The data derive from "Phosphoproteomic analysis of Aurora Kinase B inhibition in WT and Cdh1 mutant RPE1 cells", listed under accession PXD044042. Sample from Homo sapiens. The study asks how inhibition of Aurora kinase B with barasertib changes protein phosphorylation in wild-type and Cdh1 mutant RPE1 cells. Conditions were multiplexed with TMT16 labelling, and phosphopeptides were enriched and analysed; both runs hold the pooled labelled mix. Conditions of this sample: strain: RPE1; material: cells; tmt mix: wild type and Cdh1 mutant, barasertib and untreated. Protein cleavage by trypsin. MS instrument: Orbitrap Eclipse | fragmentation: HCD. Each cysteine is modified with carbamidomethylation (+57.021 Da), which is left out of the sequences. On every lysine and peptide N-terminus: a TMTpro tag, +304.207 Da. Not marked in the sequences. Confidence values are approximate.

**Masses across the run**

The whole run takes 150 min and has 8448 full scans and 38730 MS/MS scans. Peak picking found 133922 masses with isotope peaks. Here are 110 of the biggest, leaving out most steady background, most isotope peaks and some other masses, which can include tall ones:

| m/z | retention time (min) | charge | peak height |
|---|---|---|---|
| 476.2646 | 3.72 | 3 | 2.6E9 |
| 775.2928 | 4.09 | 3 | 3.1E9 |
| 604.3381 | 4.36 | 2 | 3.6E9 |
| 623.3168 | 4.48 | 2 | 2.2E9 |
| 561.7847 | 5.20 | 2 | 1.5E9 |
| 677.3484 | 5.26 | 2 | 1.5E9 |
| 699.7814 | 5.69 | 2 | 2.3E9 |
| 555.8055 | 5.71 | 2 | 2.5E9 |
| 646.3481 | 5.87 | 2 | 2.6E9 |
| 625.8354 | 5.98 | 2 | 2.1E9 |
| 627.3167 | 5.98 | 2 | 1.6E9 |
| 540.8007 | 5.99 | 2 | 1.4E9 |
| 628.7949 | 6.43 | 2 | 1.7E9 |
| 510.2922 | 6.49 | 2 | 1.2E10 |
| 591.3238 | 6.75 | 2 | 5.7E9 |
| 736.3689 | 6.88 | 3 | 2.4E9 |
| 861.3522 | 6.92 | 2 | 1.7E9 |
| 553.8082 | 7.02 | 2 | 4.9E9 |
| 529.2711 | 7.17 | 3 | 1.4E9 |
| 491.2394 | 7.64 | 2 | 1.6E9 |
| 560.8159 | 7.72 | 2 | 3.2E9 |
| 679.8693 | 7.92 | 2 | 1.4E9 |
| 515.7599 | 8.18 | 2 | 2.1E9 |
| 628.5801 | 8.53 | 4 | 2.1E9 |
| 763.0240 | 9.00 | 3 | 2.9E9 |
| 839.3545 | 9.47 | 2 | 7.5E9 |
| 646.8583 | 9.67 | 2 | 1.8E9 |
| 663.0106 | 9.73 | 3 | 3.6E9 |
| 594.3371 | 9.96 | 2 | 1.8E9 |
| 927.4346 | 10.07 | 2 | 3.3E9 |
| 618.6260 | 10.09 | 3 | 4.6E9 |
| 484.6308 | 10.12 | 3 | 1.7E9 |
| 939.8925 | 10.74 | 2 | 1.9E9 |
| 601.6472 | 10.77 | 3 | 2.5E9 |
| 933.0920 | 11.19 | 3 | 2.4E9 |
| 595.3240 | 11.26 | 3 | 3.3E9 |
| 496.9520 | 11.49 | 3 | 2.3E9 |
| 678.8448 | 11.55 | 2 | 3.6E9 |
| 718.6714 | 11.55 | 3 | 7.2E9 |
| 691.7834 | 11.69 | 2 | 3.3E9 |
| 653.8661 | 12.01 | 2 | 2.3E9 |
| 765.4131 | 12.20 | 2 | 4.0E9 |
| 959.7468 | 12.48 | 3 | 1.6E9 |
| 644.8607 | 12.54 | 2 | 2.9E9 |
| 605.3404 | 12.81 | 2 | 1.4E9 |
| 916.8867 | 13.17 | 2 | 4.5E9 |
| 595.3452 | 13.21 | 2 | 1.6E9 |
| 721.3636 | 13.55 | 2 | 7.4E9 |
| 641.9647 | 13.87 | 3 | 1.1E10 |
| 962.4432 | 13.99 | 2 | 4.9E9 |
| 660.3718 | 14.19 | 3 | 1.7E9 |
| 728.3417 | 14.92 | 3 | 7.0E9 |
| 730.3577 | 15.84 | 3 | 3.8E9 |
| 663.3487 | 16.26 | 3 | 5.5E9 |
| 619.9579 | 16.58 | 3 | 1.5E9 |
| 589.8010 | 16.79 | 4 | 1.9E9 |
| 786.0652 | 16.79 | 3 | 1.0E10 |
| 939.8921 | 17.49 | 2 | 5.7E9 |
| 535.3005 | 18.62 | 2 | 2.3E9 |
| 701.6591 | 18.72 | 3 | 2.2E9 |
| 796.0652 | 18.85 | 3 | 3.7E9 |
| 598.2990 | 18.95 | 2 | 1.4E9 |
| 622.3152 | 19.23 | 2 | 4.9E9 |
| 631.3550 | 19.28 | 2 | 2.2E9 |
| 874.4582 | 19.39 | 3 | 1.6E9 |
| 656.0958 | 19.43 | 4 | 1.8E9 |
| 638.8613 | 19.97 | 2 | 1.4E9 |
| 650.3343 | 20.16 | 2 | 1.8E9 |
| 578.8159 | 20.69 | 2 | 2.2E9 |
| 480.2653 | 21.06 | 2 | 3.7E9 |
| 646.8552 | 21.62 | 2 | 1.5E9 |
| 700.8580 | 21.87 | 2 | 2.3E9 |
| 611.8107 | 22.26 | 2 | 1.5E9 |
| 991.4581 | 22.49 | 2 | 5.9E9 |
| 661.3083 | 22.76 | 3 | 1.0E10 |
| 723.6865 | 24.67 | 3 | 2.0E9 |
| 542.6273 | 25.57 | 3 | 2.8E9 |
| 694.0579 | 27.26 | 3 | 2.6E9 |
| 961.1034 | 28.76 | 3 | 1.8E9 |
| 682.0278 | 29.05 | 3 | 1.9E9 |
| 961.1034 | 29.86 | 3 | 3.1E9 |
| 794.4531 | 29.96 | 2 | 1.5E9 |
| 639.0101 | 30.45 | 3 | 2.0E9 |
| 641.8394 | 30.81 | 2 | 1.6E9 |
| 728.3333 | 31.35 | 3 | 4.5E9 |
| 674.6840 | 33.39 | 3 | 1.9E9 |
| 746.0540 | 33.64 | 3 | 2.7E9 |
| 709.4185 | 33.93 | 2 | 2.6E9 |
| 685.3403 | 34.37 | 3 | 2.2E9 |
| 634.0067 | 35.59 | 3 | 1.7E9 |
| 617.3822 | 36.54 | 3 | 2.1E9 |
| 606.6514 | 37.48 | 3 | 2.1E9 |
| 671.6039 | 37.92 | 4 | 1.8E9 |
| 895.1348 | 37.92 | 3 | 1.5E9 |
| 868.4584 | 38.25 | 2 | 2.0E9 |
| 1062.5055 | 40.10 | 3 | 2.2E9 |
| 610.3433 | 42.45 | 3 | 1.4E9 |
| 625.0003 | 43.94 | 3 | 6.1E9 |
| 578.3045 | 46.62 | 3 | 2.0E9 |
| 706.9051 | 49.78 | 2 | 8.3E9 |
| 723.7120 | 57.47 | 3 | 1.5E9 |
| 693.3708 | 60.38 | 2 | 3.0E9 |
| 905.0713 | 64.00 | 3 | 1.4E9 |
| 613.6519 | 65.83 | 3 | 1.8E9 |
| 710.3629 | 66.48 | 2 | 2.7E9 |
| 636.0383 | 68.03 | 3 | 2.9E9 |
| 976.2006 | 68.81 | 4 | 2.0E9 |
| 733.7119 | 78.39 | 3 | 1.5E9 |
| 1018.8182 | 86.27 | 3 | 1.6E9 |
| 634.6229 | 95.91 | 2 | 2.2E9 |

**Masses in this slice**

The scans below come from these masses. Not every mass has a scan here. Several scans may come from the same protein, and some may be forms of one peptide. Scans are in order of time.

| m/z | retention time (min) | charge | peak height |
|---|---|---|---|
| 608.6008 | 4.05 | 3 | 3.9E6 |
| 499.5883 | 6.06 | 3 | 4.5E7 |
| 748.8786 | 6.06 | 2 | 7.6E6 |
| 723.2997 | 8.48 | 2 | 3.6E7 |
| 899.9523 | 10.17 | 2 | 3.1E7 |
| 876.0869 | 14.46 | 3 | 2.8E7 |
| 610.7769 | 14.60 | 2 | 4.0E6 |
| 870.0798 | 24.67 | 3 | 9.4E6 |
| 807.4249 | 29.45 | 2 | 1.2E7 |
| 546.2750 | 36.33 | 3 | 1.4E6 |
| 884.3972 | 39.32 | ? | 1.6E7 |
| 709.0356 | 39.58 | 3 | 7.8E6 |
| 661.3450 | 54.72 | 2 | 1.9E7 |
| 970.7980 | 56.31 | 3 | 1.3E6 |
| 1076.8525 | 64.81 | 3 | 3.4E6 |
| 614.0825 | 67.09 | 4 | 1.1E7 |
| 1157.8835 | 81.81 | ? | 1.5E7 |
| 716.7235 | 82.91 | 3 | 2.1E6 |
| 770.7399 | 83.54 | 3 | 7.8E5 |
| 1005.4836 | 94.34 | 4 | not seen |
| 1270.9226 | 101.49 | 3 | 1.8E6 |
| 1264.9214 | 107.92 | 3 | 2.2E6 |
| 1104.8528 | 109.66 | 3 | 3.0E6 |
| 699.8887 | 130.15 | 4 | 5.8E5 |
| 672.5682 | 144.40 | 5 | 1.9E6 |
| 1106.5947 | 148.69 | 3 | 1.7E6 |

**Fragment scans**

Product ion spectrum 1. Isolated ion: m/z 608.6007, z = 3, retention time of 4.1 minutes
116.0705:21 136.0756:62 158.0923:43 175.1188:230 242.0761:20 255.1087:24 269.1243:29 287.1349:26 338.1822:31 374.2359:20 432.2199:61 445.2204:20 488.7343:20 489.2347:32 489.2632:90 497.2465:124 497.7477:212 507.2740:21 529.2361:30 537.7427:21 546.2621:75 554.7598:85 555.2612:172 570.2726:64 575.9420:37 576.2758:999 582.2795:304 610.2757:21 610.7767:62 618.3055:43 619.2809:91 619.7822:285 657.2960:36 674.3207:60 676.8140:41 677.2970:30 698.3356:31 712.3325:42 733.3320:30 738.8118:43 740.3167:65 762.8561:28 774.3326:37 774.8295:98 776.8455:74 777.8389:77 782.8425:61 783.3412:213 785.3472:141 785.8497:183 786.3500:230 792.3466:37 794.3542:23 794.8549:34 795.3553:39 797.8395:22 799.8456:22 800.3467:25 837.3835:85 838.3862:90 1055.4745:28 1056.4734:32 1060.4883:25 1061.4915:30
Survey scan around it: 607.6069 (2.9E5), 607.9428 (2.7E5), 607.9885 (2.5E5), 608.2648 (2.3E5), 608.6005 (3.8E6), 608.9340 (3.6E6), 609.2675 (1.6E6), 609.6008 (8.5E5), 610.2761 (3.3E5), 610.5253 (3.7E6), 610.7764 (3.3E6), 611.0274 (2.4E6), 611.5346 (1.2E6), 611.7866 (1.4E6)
Interpreted peaks: imm Y (136.0756), y1-NH3 (158.0923), y1 (175.1188), y2-NH3 (287.1349), y4 (432.2199), b5-H3PO4^2 (445.2204), y8-NH3^2 (488.7343), b2-H3PO4 (489.2632), y8^2 (497.2465), y5-NH3 (529.2361), y5 (546.2621), y9^2 (554.7598), parent-H3PO4^3 (575.9420), y10-H2O^2 (610.2757), b3-H3PO4 (618.3055), y10^2 (619.2809), y6-NH3 (657.2960), y6 (674.3207), b4-H3PO4 (733.3320), y7 (837.3835), y7 isotope (838.3862)
Best candidate: S(+79.97)DEDRYQNGAER, 99%

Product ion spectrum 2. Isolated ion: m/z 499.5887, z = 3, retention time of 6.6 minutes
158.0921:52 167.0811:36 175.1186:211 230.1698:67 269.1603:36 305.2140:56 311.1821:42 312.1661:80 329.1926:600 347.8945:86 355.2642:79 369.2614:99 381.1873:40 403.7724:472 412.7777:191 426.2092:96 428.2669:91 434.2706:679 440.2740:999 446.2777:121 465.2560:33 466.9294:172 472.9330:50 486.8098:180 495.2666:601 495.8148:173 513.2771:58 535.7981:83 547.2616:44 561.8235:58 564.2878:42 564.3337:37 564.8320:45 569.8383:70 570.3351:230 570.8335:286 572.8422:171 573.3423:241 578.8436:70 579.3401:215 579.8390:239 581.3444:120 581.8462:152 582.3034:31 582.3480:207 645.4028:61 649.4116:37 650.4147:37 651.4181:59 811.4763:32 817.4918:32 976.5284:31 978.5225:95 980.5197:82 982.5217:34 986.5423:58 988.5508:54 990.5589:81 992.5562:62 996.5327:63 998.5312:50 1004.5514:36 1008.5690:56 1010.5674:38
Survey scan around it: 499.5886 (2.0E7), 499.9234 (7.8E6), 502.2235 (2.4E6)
Interpreted peaks: y1-NH3 (158.0921), y1 (175.1186), cleaved tag (305.2140), y3-H2O (311.1821), y3-NH3 (312.1661), y3 (329.1926), b1^2 (369.2614), b2-H3PO4^2 (403.7724), parent-H3PO4^3 (466.9294), y5-H3PO4 (495.2666), b4-H3PO4^2 (535.7981)
Best candidate: KS(+79.97)PS(+79.97)PGR, 98%

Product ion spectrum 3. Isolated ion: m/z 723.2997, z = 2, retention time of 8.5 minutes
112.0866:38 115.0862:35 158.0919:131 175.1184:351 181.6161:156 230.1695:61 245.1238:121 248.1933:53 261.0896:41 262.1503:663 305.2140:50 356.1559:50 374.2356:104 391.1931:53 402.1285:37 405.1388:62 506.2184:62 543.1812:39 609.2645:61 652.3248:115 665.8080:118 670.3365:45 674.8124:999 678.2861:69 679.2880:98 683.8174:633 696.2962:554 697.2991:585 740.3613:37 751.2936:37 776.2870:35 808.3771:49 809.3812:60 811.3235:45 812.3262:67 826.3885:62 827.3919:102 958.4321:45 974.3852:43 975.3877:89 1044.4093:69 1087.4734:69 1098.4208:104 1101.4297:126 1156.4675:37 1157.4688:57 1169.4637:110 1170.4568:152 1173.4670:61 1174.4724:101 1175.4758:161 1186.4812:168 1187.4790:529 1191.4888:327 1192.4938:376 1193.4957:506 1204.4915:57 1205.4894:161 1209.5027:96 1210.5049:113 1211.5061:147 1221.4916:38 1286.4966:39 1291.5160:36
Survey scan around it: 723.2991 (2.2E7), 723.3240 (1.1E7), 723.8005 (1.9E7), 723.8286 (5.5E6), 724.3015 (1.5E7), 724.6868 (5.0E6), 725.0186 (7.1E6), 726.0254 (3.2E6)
Interpreted peaks: imm R-NH3 (112.0866), y1-NH3 (158.0919), y1 (175.1184), y2-NH3 (245.1238), y2 (262.1503), cleaved tag (305.2140), y3 (391.1931), y5 (609.2645), b3-H3PO4 (652.3248), y6-H2O (678.2861), y6 (696.2962), y7 (811.3235), b5-H3PO4 (826.3885), y8 (974.3852)
Best candidate: S(+79.97)YDSSMESR, 99%

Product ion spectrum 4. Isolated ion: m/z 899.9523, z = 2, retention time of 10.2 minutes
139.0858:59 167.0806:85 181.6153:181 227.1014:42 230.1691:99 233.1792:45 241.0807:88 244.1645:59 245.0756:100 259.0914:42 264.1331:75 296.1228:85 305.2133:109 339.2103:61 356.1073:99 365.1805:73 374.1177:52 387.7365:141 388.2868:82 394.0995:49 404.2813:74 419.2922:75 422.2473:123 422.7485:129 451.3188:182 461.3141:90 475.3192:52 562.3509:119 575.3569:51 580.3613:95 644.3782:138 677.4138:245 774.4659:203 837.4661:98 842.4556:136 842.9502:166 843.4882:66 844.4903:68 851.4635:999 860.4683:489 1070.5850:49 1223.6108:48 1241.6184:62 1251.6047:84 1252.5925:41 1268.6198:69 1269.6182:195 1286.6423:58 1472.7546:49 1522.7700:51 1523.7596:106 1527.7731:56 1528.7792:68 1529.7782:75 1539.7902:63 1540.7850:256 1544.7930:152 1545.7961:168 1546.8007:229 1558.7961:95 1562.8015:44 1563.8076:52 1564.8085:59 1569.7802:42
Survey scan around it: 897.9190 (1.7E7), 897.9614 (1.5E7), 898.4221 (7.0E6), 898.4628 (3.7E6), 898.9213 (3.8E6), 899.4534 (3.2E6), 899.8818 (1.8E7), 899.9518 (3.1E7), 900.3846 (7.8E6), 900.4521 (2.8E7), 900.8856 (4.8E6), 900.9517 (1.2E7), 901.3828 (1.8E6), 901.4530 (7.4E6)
Interpreted peaks: cleaved tag (305.2133), y1 (451.3188), b1 (461.3141), y2-H2O (562.3509), b2 (575.3569), y2 (580.3613), b3-H3PO4 (644.3782)
Best candidate: RNS(+79.97)FSENEK, 65%; RNSFS(+79.97)ENEK, 25%
The site of the modification is ambiguous.

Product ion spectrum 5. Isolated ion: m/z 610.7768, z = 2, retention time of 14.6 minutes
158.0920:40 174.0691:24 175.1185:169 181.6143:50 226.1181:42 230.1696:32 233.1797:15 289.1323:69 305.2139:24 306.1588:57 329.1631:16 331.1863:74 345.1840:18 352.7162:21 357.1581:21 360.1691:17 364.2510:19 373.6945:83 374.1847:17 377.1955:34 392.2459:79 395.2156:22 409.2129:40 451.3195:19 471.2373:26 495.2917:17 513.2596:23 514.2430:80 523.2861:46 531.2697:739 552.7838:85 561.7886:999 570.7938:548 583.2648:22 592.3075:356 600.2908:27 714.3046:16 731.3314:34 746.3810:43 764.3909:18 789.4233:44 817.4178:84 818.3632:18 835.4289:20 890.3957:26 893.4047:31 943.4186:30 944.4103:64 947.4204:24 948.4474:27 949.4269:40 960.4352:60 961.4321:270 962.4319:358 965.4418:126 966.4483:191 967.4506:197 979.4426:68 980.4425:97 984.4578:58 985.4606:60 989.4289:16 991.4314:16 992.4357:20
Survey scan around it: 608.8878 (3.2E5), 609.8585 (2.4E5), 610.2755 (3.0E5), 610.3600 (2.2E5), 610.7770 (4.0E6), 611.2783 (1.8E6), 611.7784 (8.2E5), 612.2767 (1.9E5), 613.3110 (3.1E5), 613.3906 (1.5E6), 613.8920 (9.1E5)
Interpreted peaks: y1-NH3 (158.0920), y1 (175.1185), PGA internal (226.1181), y2-NH3 (289.1323), cleaved tag (305.2139), y2 (306.1588), PGAM internal (357.1581), y3-NH3 (360.1691), a1 (364.2510), y3 (377.1955), b1 (392.2459), a2 (495.2917), y5-NH3 (514.2430), b2 (523.2861), y5 (531.2697), parent-H3PO4^2 (561.7886), b3-H3PO4 (592.3075), y6-H3PO4 (600.2908), y7-H3PO4 (731.3314), b5-H3PO4 (746.3810), b6-H3PO4 (817.4178)
Best candidate: SMS(+79.97)PGAMR, 99%

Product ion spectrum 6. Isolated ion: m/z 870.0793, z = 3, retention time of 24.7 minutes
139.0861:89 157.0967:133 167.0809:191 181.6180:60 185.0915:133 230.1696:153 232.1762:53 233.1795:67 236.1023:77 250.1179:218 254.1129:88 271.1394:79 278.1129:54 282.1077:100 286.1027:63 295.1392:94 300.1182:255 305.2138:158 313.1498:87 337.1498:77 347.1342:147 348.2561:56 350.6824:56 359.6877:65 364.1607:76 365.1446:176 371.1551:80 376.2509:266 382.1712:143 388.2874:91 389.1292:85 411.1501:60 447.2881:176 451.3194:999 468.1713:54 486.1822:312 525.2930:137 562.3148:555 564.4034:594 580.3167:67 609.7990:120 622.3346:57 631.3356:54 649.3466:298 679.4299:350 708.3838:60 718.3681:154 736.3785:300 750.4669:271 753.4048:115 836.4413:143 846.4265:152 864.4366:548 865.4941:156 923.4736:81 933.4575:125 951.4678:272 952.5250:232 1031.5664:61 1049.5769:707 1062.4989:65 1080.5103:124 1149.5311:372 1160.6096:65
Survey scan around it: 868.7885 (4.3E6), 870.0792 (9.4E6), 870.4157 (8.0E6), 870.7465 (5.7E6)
Interpreted peaks: PS-CO internal (157.0967), PS-H2O internal (167.0809), PS internal (185.0915), PSD-H2O internal (282.1077), PSQ-H2O internal (295.1392), PSD internal (300.1182), cleaved tag (305.2138), PSQ internal (313.1498), a1 (348.2561), PSDA internal (371.1551), b1 (376.2509), SDAD internal (389.1292), b2 (447.2881), y1 (451.3194), PSDAD internal (486.1822), y7^2 (525.2930), b3 (562.3148), y2 (564.4034), y8-H2O^2 (580.3167), b4-H2O (631.3356), b4 (649.3466), y3 (679.4299), a5 (708.3838), b5-H2O (718.3681), b5 (736.3785), y4 (750.4669), a6 (836.4413), b6-H2O (846.4265), b6 (864.4366), y5 (865.4941), a7 (923.4736), b7-H2O (933.4575), b7 (951.4678), y6 (952.5250), y7-H2O (1031.5664), y7 (1049.5769), b8-H2O (1062.4989), b8 (1080.5103), b9-H3PO4 (1149.5311), y8-NH3 (1160.6096)
Best candidate: AADSSQSES(+79.97)PSQPSDADIK, 90%; AADSSQSESPS(+79.97)QPSDADIK, 5%
The site of the modification is ambiguous.

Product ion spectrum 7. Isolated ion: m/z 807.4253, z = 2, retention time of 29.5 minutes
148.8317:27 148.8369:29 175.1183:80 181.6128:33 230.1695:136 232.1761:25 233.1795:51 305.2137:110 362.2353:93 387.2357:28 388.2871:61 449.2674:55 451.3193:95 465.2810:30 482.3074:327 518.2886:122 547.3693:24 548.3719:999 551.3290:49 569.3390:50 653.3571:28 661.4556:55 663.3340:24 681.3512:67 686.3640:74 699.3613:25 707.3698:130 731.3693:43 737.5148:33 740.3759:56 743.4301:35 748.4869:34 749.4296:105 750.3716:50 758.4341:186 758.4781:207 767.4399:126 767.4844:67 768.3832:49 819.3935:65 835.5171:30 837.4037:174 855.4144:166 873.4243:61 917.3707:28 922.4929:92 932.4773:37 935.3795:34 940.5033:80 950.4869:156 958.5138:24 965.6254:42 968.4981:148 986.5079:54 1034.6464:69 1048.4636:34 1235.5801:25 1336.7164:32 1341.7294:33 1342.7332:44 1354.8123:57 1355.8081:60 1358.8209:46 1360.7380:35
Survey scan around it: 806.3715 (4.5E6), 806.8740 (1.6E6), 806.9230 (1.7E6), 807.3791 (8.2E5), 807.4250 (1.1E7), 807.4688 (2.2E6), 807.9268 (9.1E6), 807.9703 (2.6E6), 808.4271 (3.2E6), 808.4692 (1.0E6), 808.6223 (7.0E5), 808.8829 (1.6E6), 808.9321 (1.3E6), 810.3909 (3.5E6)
Interpreted peaks: cleaved tag (305.2137), b1 (362.2353), b2 (449.2674), y1 (451.3193), b3-H3PO4 (518.2886), y2 (548.3719), y3 (661.4556), b4-H3PO4 (681.3512), y4 (748.4869), parent-H3PO4^2 (758.4341), b5-H3PO4 (768.3832), y5 (835.5171), b6-H3PO4 (855.4144), b6-H2O (935.3795), b7-H3PO4 (968.4981), b7-H2O (1048.4636), y8-NH3 (1235.5801)
Best candidate: GSS(+79.97)YSSIPK, 80%; GSSYS(+79.97)SIPK, 15%
The site of the modification is ambiguous.

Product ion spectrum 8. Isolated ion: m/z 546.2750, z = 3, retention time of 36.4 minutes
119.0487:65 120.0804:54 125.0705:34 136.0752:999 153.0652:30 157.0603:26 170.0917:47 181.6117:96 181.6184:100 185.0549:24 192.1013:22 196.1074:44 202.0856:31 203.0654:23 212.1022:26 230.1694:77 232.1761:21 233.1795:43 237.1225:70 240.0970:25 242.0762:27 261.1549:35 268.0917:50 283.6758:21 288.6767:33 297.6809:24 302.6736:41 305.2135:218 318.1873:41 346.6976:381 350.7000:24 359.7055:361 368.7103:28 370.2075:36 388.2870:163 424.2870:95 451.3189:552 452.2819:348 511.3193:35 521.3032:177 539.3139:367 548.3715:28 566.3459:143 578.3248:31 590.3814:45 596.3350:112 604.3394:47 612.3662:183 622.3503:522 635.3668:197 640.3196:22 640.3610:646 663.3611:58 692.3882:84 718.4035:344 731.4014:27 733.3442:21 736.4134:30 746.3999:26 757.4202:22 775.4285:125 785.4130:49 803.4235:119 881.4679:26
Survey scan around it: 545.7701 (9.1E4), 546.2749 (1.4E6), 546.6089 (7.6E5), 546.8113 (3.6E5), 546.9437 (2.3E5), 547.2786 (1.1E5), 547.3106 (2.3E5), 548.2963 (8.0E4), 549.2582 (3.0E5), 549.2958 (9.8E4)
Interpreted peaks: imm F (120.0804), imm Y (136.0752), y2^2 (283.6758), cleaved tag (305.2135), y3-H3PO4^2 (318.1873), y4-H3PO4^2 (368.7103), a1 (424.2870), y1 (451.3189), b1 (452.2819), a2 (511.3193), b2-H2O (521.3032), b2 (539.3139), y2 (566.3459), a3 (612.3662), b3-H2O (622.3503), y3-H3PO4 (635.3668), b3 (640.3610), y3 (733.3442), y4-H3PO4 (736.4134), a4 (775.4285), b4-H2O (785.4130), b4 (803.4235)
Best candidate: FSTYTS(+79.97)DK, 99%

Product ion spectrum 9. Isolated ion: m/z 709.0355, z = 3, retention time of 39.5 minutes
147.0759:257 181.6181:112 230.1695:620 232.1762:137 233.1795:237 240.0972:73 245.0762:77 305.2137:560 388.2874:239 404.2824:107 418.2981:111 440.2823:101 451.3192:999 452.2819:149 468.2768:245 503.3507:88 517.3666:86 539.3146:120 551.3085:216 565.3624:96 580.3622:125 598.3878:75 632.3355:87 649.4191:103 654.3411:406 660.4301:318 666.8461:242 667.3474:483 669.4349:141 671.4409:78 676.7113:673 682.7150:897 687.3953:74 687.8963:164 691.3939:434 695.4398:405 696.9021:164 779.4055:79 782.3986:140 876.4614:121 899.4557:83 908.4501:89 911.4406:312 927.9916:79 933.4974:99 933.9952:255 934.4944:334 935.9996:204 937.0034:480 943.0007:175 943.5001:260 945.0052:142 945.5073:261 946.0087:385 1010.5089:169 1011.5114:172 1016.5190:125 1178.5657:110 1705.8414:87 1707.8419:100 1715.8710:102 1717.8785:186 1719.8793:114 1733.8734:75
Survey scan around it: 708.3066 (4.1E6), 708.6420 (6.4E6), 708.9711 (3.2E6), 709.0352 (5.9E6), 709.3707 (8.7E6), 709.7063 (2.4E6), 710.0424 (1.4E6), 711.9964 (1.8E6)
Interpreted peaks: cleaved tag (305.2137), a1 (440.2823), y1 (451.3192), b1 (468.2768), b2 (539.3146), y2 (598.3878), b8^2 (632.3355), b3 (654.3411), b9-H3PO4^2 (666.8461), y9-H3PO4^2 (687.3953), y3 (695.4398), b4 (782.3986), b5 (911.4406), b6 (1010.5089), b6 isotope (1011.5114)
Best candidate: YADQEVPRS(+79.97)PFK, 99%

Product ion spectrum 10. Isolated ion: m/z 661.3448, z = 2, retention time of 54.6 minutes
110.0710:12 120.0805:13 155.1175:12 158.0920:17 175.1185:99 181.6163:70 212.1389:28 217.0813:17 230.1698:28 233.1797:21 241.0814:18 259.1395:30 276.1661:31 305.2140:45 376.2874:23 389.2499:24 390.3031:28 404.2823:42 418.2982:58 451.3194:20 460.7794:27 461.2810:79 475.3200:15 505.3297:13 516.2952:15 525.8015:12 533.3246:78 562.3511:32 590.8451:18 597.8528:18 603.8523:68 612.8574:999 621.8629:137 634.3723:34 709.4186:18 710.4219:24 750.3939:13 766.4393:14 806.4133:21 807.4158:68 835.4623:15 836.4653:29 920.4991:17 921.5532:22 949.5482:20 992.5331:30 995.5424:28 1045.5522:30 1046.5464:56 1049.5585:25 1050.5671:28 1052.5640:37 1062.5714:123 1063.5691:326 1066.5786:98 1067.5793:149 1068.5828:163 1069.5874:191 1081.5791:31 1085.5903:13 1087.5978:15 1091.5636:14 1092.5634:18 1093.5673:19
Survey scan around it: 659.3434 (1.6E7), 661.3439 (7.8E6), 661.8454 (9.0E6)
Interpreted peaks: imm F (120.0805), y1-NH3 (158.0920), y1 (175.1185), y2-NH3 (259.1395), y2 (276.1661), cleaved tag (305.2140), y3 (389.2499), a1 (390.3031), b1 (418.2982), b2 (475.3200), b3 (562.3511), b4 (709.4186), b5 (766.4393), y8-H3PO4 (806.4133), b6-H3PO4 (835.4623)
Best candidate: LGSFGS(+79.97)ITR, 90%

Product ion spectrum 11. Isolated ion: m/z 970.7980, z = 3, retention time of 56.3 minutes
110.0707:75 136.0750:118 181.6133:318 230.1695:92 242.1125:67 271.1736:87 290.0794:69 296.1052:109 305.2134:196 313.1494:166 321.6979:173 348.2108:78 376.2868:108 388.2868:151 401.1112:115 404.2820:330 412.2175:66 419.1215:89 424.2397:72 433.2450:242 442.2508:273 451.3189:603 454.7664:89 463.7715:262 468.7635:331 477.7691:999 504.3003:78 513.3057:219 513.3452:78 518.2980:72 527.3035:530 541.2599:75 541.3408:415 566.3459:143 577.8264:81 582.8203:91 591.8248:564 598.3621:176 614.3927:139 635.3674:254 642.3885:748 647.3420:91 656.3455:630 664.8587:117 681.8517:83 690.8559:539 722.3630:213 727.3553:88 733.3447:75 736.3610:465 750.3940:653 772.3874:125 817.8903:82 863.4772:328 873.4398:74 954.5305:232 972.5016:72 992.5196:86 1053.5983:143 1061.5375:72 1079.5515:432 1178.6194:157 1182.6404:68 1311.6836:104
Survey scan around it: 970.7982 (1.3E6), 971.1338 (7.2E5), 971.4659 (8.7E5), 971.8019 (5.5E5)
Interpreted peaks: imm H (110.0707), imm Y (136.0750), PSG internal (242.1125), b2^2 (271.1736), EC internal (290.0794), cleaved tag (305.2134), PSGA internal (313.1494), b3^2 (321.6979), a1 (376.2868), EEC-H2O internal (401.1112), b1 (404.2820), PSGAV internal (412.2175), EEC internal (419.1215), b6-H2O^2 (433.2450), b6^2 (442.2508), y1 (451.3189), b7-H2O^2 (468.7635), b7^2 (477.7691), a2 (513.3452), b8-H2O^2 (518.2980), b8^2 (527.3035), PSGAVE internal (541.2599), b2 (541.3408), y2 (566.3459), b9-H2O^2 (582.8203), b9^2 (591.8248), a3 (614.3927), y3-H3PO4 (635.3674), b3 (642.3885), b10-H2O^2 (647.3420), b10^2 (656.3455), b11-H2O^2 (727.3553), y3 (733.3447), b11^2 (736.3610), y4-H3PO4 (750.3940), b12^2 (817.8903), y5-H3PO4 (863.4772), b7 (954.5305), y6-H3PO4 (992.5196), b8 (1053.5983), y7-H3PO4 (1079.5515), y8-H3PO4 (1178.6194), b9 (1182.6404), b10 (1311.6836)
Best candidate: VHTPSGAVEECYVSELDS(+79.97)DK, 99%

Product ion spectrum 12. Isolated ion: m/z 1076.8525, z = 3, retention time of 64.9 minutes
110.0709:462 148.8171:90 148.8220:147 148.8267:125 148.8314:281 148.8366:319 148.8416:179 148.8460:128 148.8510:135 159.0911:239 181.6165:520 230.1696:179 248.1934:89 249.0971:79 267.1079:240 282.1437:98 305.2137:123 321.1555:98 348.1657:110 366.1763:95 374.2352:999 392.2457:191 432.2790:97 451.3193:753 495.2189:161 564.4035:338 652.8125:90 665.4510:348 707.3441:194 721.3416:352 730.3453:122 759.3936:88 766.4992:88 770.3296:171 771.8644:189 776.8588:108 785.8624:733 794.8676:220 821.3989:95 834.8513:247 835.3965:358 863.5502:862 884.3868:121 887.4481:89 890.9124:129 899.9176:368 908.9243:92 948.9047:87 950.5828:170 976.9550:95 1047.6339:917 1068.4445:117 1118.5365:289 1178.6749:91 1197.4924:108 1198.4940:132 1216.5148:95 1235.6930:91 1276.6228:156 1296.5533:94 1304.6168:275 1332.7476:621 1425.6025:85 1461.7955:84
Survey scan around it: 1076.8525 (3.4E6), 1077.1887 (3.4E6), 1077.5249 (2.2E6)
Interpreted peaks: imm H (110.0709), imm W (159.0911), HE-H2O internal (249.0971), HE internal (267.1079), PSP internal (282.1437), cleaved tag (305.2137), HEV-H2O internal (348.1657), HEV internal (366.1763), y5^2 (432.2790), y1 (451.3193), HEVE internal (495.2189), y2 (564.4035), y3 (665.4510), b12-H3PO4^2 (721.3416), b6-H3PO4 (759.3936), y4 (766.4992), b13-H3PO4^2 (785.8624), b13^2 (834.8513), b14-H3PO4^2 (835.3965), y5 (863.5502), b14^2 (884.3868), b7-H3PO4 (887.4481), b15-H3PO4^2 (899.9176), b15^2 (948.9047), y6 (950.5828), b17-H3PO4^2 (976.9550), y7 (1047.6339), b10-H3PO4 (1118.5365), y8 (1178.6749), b10-H2O (1198.4940), b10 (1216.5148), y9 (1235.6930), b11-H3PO4 (1304.6168), y10 (1332.7476), y11 (1461.7955)
Best candidate: S(+79.97)PGSGSQSSGWHEVEPGMPSPTTLK, 75%; SPGSGS(+79.97)QSSGWHEVEPGMPSPTTLK, 10%; SPGS(+79.97)GSQSSGWHEVEPGMPSPTTLK, 5%
The site of the modification is ambiguous.

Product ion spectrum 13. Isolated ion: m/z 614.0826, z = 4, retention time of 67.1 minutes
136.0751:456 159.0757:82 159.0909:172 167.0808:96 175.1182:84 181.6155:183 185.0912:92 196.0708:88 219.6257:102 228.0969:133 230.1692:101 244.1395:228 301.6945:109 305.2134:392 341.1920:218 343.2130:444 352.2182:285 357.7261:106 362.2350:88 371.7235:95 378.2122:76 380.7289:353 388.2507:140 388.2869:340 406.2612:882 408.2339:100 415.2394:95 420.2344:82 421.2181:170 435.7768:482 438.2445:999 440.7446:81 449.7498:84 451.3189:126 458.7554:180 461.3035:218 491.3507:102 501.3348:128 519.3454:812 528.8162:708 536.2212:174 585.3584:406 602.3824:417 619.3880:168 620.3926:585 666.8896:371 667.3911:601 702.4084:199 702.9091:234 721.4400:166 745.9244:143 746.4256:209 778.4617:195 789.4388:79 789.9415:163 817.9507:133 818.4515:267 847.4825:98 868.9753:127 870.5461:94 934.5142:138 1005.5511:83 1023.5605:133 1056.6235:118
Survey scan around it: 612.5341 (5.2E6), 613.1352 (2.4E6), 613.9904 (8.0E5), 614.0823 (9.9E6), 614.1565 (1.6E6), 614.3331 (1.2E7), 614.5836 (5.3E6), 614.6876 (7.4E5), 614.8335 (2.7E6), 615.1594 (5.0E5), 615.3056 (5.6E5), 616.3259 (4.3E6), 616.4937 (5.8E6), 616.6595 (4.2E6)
Interpreted peaks: imm Y (136.0751), TG internal (159.0757), imm W (159.0909), y1 (175.1182), y4-H3PO4^2 (219.6257), y2-H3PO4 (244.1395), cleaved tag (305.2134), y3-H3PO4 (341.1920), b1 (406.2612), y5-H3PO4^2 (435.7768), y4-H3PO4 (438.2445), a2 (491.3507), b2-H2O (501.3348), b2 (519.3454), y6-H3PO4^2 (528.8162), y4 (536.2212), y7-H3PO4^2 (585.3584), b3-H2O (602.3824), WK internal (619.3880), b3 (620.3926), y8-H3PO4^2 (666.8896), y8-H3PO4^2 isotope (667.3911), y9-H3PO4^2 (702.4084), y9-H3PO4^2 isotope (702.9091), b4 (721.4400), y10-H3PO4^2 (745.9244), y10-H3PO4^2 isotope (746.4256), b5 (778.4617), y11-H3PO4^2 (789.4388), y12-H3PO4^2 (817.9507), b6-H2O (847.4825), y5-H3PO4 (870.5461), b7-H2O (934.5142), b8-H2O (1005.5511), b8 (1023.5605)
Best candidate: TLTTGSSAYLWKPPS(+79.97)R, 99%

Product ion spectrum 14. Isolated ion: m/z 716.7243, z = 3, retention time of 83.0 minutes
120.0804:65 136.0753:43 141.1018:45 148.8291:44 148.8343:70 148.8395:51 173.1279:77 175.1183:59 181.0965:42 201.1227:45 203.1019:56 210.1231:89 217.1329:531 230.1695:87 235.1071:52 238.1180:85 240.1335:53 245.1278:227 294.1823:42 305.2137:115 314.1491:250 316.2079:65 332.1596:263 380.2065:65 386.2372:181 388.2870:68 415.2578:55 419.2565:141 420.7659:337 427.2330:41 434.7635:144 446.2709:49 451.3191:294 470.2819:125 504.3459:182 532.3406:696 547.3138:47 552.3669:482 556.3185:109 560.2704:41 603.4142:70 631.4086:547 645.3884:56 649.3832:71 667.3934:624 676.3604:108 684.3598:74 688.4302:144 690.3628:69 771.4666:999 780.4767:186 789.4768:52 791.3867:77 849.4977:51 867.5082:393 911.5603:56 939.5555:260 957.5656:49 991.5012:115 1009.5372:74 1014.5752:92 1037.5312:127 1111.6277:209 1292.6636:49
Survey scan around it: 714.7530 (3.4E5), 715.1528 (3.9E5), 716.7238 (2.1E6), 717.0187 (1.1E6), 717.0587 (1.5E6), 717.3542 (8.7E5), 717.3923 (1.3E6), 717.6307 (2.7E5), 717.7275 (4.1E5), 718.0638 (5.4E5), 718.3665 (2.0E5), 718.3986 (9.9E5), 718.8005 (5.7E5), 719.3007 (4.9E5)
Interpreted peaks: imm F (120.0804), SI-CO internal (173.1279), SI internal (201.1227), PF-CO internal (217.1329), FS internal (235.1071), PF internal (245.1278), cleaved tag (305.2137), PFS-H2O internal (314.1491), PFS internal (332.1596), b2 (419.2565), y1 (451.3191), a3 (504.3459), b3 (532.3406), y7-H2O^2 (547.3138), y2 (552.3669), y7^2 (556.3185), PFSID internal (560.2704), a4 (603.4142), b4 (631.4086), y3-H2O (649.3832), y3 (667.3934), b5 (688.4302), b6-H3PO4 (771.4666), y4 (780.4767), y5-H2O (849.4977), y5 (867.5082), b8-H3PO4 (939.5555), a8 (1009.5372), y6 (1014.5752), b8 (1037.5312), y7 (1111.6277)
Best candidate: GGLVGT(+79.97)PAPFSIDTK, 99%

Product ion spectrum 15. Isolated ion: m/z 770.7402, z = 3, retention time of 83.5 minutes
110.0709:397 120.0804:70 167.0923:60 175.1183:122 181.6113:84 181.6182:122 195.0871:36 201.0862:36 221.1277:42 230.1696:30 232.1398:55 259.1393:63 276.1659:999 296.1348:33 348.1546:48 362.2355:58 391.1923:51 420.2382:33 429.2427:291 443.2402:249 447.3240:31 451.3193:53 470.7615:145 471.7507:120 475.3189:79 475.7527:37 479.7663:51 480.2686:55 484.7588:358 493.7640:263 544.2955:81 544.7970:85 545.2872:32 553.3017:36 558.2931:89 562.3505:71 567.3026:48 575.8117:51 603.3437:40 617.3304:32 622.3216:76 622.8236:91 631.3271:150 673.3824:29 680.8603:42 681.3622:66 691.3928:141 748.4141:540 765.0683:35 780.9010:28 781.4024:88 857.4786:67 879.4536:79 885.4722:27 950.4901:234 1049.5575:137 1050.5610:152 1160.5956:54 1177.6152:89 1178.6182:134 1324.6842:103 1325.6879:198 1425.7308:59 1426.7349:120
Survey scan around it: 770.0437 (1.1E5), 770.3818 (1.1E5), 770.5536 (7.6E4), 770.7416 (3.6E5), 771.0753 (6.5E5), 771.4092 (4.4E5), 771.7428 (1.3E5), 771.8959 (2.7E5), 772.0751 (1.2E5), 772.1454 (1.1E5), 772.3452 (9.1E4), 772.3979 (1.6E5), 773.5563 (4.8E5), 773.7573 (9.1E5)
Interpreted peaks: imm H (110.0709), imm F (120.0804), GH-CO internal (167.0923), y1 (175.1183), GH internal (195.0871), AE internal (201.0862), y2-NH3 (259.1393), y2 (276.1659), GHT internal (296.1348), AEF internal (348.1546), b1 (362.2355), y3 (391.1923), b6^2 (443.2402), a2 (447.3240), b2 (475.3189), y8^2 (475.7527), b7-H2O^2 (484.7588), b7^2 (493.7640), b8-H2O^2 (558.2931), b3 (562.3505), b8^2 (567.3026), y5 (603.3437), b9-H2O^2 (622.3216), b9-H2O^2 isotope (622.8236), b9^2 (631.3271), b4-H2O (673.3824), b10^2 (680.8603), b10^2 isotope (681.3622), b4 (691.3928), b5 (748.4141), parent-NH3^3 (765.0683), b12^2 (780.9010), a6 (857.4786), y7 (879.4536), b6 (885.4722), y8 (950.4901), y9 (1049.5575), y9 isotope (1050.5610), y10-NH3 (1160.5956), y10 (1177.6152), y11 (1324.6842), y12 (1425.7308)
Best candidate: GLSEGHTFQVAEFIVDTR, 99%

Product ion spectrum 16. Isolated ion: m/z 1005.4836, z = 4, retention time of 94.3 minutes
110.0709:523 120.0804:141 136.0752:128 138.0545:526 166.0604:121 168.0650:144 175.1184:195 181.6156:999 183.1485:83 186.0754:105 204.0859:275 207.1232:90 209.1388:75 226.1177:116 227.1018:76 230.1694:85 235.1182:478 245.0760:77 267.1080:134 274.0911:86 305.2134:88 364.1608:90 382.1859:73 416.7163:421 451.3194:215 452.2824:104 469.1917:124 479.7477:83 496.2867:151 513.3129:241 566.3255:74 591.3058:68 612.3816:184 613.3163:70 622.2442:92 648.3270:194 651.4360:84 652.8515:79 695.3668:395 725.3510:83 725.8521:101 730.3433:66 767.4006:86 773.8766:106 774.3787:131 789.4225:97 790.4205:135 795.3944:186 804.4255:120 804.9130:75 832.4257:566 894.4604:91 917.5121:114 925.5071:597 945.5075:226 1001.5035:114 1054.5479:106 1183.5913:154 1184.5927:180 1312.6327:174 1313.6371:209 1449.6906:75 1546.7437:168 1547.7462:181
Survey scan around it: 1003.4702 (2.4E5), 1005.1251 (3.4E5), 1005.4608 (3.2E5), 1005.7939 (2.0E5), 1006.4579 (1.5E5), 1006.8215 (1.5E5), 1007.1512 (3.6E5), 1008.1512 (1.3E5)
Interpreted peaks: imm H (110.0709), imm F (120.0804), y1 (175.1184), PH-CO internal (207.1232), PQ internal (226.1177), EP internal (227.1018), PH internal (235.1182), EH internal (267.1080), cleaved tag (305.2134), PHE internal (364.1608), PFH internal (382.1859), b5^2 (416.7163), b1 (452.2824), y4-NH3 (496.2867), y4 (513.3129), b3 (566.3255), y5 (612.3816), b9-H3PO4^2 (613.3163), PHEEE internal (622.2442), b4 (695.3668), y12^2 (725.3510), y12^2 isotope (725.8521), y13^2 (773.8766), y13^2 isotope (774.3787), a5 (804.4255), b5 (832.4257), a6 (917.5121), y8 (925.5071), b6 (945.5075), y9 (1054.5479), y10 (1183.5913), y10 isotope (1184.5927), y11 (1312.6327), y11 isotope (1313.6371), y12 (1449.6906), y13 (1546.7437), y13 isotope (1547.7462)
Best candidate: FGGEHIPNS(+79.97)PFHVLACDPLPHEEEPSEVPQLR, 90%

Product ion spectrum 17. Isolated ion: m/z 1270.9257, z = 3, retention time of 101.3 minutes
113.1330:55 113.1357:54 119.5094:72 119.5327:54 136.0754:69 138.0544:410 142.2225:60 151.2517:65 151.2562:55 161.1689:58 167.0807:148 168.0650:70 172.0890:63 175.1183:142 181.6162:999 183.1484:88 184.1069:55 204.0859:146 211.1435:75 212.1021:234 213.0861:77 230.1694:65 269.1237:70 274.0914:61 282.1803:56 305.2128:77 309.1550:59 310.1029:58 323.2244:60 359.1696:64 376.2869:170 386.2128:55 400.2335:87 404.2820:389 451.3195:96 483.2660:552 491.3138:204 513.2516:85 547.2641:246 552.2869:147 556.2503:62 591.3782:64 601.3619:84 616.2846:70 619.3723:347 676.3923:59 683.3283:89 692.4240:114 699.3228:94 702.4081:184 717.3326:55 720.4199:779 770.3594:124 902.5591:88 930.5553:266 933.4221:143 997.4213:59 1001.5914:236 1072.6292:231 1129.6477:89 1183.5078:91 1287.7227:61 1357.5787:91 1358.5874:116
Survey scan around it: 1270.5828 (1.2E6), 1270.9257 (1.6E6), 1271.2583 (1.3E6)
Interpreted peaks: imm Y (136.0754), y1 (175.1183), GPN internal (269.1237), PIA internal (282.1803), cleaved tag (305.2128), PNF internal (359.1696), a1 (376.2869), y4-CH4SO (386.2128), b1 (404.2820), y5-CH4SO (483.2660), b2 (491.3138), y5 (547.2641), a3 (591.3782), b3-H2O (601.3619), y6-H3PO4 (616.2846), b3 (619.3723), a4 (692.4240), b4-H2O (702.4081), b4 (720.4199), a6 (902.5591), b6 (930.5553), y9-H3PO4 (997.4213), b7 (1001.5914), b8 (1072.6292), b9 (1129.6477), b11 (1287.7227)
Best candidate: VSQTPIAAGTGPNFSLSDLESSSYYSMS(+79.97)PGAM(+15.99)R with an M+2 precursor, 85%

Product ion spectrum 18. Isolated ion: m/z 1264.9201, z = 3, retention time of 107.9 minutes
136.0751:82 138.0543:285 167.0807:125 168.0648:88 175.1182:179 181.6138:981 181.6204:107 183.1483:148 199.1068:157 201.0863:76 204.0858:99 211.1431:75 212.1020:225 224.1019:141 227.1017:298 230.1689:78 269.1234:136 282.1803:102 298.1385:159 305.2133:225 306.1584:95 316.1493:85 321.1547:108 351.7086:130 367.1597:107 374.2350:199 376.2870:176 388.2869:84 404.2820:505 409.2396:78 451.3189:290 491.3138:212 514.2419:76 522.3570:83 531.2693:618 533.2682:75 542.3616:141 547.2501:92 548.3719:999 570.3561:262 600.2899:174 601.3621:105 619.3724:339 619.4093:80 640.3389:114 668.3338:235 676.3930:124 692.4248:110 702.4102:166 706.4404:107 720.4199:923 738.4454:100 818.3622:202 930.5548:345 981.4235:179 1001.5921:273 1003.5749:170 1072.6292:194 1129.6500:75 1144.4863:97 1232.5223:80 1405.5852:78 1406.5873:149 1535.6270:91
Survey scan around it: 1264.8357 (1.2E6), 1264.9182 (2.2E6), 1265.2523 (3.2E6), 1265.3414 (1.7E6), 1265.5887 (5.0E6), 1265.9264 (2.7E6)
Compared with scan 5, this peptide measures about 2572.20 Da heavier. The peaks in common include that scan's y1, y2 and y5.
Interpreted peaks: imm Y (136.0751), y1 (175.1182), PI-CO internal (183.1483), TP internal (199.1068), PI internal (211.1431), PN internal (212.1020), GPN internal (269.1234), PIA internal (282.1803), LSD-H2O internal (298.1385), cleaved tag (305.2133), y2 (306.1584), LSD internal (316.1493), a1 (376.2870), b1 (404.2820), b2 (491.3138), y5-NH3 (514.2419), y5 (531.2693), y6-H3PO4 (600.2899), b3-H2O (601.3621), b3 (619.3724), a4 (692.4248), b4-H2O (702.4102), b4 (720.4199), y8-H3PO4 (818.3622), b6 (930.5548), y9-H3PO4 (981.4235), b7 (1001.5921), b8 (1072.6292), b9 (1129.6500), y10-H3PO4 (1144.4863), y13-H3PO4 (1405.5852)
Best candidate: VSQTPIAAGTGPNFSLSDLESSSYYSMS(+79.97)PGAMR, 98%

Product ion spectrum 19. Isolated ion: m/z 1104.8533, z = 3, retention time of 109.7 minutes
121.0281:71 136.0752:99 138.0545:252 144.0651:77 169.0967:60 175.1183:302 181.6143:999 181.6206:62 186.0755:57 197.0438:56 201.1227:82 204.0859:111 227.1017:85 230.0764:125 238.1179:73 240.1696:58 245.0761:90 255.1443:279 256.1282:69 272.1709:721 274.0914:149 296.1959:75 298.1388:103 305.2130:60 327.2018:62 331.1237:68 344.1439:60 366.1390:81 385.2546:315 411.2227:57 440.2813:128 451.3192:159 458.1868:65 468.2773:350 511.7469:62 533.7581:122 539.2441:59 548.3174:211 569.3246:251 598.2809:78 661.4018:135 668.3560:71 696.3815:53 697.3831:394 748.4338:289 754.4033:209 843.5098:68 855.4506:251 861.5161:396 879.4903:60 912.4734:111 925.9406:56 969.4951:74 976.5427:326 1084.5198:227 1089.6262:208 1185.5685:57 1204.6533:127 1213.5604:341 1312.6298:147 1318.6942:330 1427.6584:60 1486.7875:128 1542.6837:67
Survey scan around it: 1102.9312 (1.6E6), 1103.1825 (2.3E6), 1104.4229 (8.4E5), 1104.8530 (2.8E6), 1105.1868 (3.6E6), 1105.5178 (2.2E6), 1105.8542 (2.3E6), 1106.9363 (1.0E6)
Interpreted peaks: imm Y (136.0752), y1 (175.1183), LS internal (201.1227), ND internal (230.0764), DE internal (245.0761), y2-NH3 (255.1443), y2 (272.1709), cleaved tag (305.2130), TGGD internal (331.1237), DEV internal (344.1439), VS(+79.97)V internal (366.1390), y3 (385.2546), a1 (440.2813), NDID internal (458.1868), b1 (468.2773), y4 (548.3174), b2 (569.3246), y5 (661.4018), b3 (697.3831), y6 (748.4338), b4 (754.4033), y7-H2O (843.5098), b5 (855.4506), y7 (861.5161), b6 (912.4734), b7 (969.4951), y8 (976.5427), b8 (1084.5198), y9 (1089.6262), a9 (1185.5685), y10 (1204.6533), b9 (1213.5604), b10 (1312.6298), y11 (1318.6942), b11 (1427.6584), y13-H3PO4 (1486.7875), b12 (1542.6837)
Best candidate: YTQGTGGDEVDDSVS(+79.97)VNDIDLSLYIPR, 90%; YTQGTGGDEVDDS(+79.97)VSVNDIDLSLYIPR, 5%
The site of the modification is ambiguous.

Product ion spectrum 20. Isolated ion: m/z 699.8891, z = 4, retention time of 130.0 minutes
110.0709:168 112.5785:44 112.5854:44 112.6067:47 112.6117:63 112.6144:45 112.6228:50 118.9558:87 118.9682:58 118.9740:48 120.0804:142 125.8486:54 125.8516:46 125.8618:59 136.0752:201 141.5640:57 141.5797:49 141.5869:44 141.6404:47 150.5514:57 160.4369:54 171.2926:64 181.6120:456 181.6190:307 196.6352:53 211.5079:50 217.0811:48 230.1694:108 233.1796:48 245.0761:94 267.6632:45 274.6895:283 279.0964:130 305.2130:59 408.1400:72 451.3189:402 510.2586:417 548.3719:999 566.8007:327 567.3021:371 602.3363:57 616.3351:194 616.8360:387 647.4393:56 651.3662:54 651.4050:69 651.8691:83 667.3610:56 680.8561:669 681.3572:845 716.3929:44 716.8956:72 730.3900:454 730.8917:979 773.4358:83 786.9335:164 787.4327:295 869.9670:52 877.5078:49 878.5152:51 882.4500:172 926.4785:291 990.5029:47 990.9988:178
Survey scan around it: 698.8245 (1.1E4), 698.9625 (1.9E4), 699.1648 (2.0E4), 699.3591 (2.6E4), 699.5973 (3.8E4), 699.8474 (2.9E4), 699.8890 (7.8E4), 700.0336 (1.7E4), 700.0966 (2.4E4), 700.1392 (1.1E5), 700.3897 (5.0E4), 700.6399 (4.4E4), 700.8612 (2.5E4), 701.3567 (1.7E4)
Interpreted peaks: imm H (110.0709), imm Y (136.0752), DE-CO internal (217.0811), DE internal (245.0761), y2^2 (274.6895), YD internal (279.0964), cleaved tag (305.2130), YDE internal (408.1400), y1 (451.3189), b6^2 (510.2586), y2 (548.3719), b7^2 (566.8007), b7^2 isotope (567.3021), b8^2 (616.3351), y3 (647.4393), b9^2 (680.8561), b9^2 isotope (681.3572), b10^2 (730.3900), b11^2 (786.9335), b11^2 isotope (787.4327), b5 (882.4500), b14^2 (990.5029)
Best candidate: YEEGVHLVEVLYDEVAVPK, 99%

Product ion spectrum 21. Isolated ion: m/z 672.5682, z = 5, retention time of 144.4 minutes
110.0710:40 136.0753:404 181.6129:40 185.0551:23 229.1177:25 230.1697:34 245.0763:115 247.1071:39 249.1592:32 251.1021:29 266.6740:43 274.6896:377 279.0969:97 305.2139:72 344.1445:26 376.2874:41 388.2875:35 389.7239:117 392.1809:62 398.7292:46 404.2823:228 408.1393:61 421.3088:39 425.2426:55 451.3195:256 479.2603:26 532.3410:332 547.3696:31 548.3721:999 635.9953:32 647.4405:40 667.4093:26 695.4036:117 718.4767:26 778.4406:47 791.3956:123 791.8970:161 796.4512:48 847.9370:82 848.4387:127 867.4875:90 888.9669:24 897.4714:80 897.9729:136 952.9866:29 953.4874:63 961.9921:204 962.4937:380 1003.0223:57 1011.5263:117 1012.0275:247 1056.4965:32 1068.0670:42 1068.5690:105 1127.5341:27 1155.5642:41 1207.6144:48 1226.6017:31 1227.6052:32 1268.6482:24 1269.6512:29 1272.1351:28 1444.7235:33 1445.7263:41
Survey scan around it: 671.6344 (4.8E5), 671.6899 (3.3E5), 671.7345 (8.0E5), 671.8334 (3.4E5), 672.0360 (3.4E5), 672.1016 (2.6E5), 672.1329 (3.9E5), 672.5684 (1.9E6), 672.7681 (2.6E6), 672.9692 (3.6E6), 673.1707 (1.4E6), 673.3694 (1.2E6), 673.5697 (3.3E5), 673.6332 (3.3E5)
Against scan 20, the neutral mass is about 562.28 Da heavier. The peaks in common include scan 20's y1, y2, y2^2 and y3. Moved by the same mass, divided by the ion's charge: scan 20's b5 to 1444.7235 (b10 here), b6^2 to 791.3956 (b11^2 here), b7^2 to 847.9370 (b12^2 here), b8^2 to 897.4714 (b13^2 here), b9^2 to 961.9921 (b14^2 here).
Interpreted peaks: imm H (110.0710), imm Y (136.0753), VE internal (229.1177), DE internal (245.0763), YD-CO internal (251.1021), y2^2 (274.6896), YD internal (279.0969), cleaved tag (305.2139), DEV internal (344.1445), a1 (376.2874), LYD internal (392.1809), b1 (404.2823), YDE internal (408.1393), y1 (451.3195), HLVE internal (479.2603), b2 (532.3410), y2 (548.3721), y3 (647.4405), a3 (667.4093), b3 (695.4036), y4 (718.4767), b4-H2O (778.4406), b11^2 (791.3956), b11^2 isotope (791.8970), b4 (796.4512), b12^2 (847.9370), b12^2 isotope (848.4387), b5 (867.4875), b13-NH3^2 (888.9669), b13^2 (897.4714), b13^2 isotope (897.9729), b14-H2O^2 (952.9866), b14-NH3^2 (953.4874), b14^2 (961.9921), b14^2 isotope (962.4937), b15-NH3^2 (1003.0223), b15^2 (1011.5263), b15^2 isotope (1012.0275), b16^2 (1068.0670), b16^2 isotope (1068.5690), b10 (1444.7235), b10 isotope (1445.7263)
Best candidate: VQYTAYEEGVHLVEVLYDEVAVPK, 99%

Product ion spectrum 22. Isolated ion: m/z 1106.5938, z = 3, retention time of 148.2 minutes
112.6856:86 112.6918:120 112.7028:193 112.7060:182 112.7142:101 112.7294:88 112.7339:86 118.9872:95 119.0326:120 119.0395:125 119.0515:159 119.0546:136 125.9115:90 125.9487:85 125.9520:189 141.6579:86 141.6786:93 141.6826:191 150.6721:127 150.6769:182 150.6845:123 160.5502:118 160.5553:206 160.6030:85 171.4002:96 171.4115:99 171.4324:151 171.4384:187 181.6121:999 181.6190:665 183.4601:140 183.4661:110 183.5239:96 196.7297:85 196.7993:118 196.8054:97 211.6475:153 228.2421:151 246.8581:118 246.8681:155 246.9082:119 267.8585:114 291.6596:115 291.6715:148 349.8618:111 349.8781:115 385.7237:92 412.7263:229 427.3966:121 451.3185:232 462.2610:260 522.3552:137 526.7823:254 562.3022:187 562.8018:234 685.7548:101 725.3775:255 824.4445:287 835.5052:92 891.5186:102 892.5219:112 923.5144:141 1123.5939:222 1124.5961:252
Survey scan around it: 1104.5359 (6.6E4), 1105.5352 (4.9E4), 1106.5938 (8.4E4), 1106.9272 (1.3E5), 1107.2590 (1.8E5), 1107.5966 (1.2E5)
Interpreted peaks: y1 (451.3185), y2 (522.3552), b4 (725.3775), b5 (824.4445), y6 (891.5186), y6 isotope (892.5219), b6 (923.5144), b8 (1123.5939), b8 isotope (1124.5961)
Best candidate: SADFVVEAIGTEVGTLGFSIEGPSQAK, 90%

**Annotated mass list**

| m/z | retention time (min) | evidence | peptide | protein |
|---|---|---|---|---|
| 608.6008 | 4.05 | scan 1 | S(+79.97)DEDRYQNGAER | CWC22 |
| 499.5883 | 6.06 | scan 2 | KS(+79.97)PS(+79.97)PGR | CWC22 |
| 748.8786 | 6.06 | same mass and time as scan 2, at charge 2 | KS(+79.97)PS(+79.97)PGR | CWC22 |
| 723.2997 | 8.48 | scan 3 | S(+79.97)YDSSMESR | CWC22 |
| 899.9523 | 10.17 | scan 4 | RNS(+79.97)FSENEK (site uncertain) | CWC22 |
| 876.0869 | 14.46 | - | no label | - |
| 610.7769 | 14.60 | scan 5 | SMS(+79.97)PGAMR | NFIA |
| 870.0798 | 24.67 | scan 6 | AADSSQSES(+79.97)PSQPSDADIK (site uncertain) | NFIA |
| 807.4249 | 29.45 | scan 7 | GSS(+79.97)YSSIPK (site uncertain) | FLNC |
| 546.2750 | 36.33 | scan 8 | FSTYTS(+79.97)DK | ZC3H15 |
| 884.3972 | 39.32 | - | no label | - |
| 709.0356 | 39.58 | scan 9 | YADQEVPRS(+79.97)PFK | FLNC |
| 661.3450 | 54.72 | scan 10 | LGSFGS(+79.97)ITR | FLNC |
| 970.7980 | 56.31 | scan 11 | VHTPSGAVEECYVSELDS(+79.97)DK | FLNC |
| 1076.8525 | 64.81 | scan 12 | S(+79.97)PGSGSQSSGWHEVEPGMPSPTTLK (site uncertain) | NFIA |
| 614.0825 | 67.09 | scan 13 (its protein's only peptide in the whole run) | TLTTGSSAYLWKPPS(+79.97)R | FYCO1 (rests on one peptide) |
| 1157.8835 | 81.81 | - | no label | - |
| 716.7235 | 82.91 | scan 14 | GGLVGT(+79.97)PAPFSIDTK | FLNC |
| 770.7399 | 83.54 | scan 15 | GLSEGHTFQVAEFIVDTR | FLNC |
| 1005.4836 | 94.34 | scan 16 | FGGEHIPNS(+79.97)PFHVLACDPLPHEEEPSEVPQLR | FLNC |
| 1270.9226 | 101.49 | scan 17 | VSQTPIAAGTGPNFSLSDLESSSYYSMS(+79.97)PGAM(+15.99)R with an M+2 precursor | NFIA |
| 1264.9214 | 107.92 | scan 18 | VSQTPIAAGTGPNFSLSDLESSSYYSMS(+79.97)PGAMR | NFIA |
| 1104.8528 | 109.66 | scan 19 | YTQGTGGDEVDDSVS(+79.97)VNDIDLSLYIPR (site uncertain) | ZC3H15 |
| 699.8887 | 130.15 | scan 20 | YEEGVHLVEVLYDEVAVPK | FLNC |
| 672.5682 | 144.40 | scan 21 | VQYTAYEEGVHLVEVLYDEVAVPK | FLNC |
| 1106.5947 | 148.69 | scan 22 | SADFVVEAIGTEVGTLGFSIEGPSQAK | FLNC |

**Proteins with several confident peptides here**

- Scans 1, 2, 3 and 4: 4 peptides of Pre-mRNA-splicing factor CWC22 homolog (CWC22, Q9HCG8). These scans cover residues 61-69, 90-96, 827-835 and 866-877 of its 908 residues.
- Scans 5, 6, 12, 17 and 18: 4 peptides of Nuclear factor 1 A-type (NFIA, Q12857). These scans cover residues 185-203, 231-263 and 300-324 of its 509 residues.
- Scans 7, 9, 10, 11, 14, 15, 16, 20, 21 and 22: 10 peptides of Filamin-C (FLNC, Q14315). These scans cover residues 589-615, 1074-1088, 1314-1337, 1519-1530, 1720-1751, 2050-2067, 2231-2239, 2444-2463 and 2622-2630 of its 2725 residues.
- Scans 8 and 19: 2 peptides of Zinc finger CCCH domain-containing protein 15 (ZC3H15, Q8WU90). These scans cover residues 314-340 and 355-362 of its 426 residues.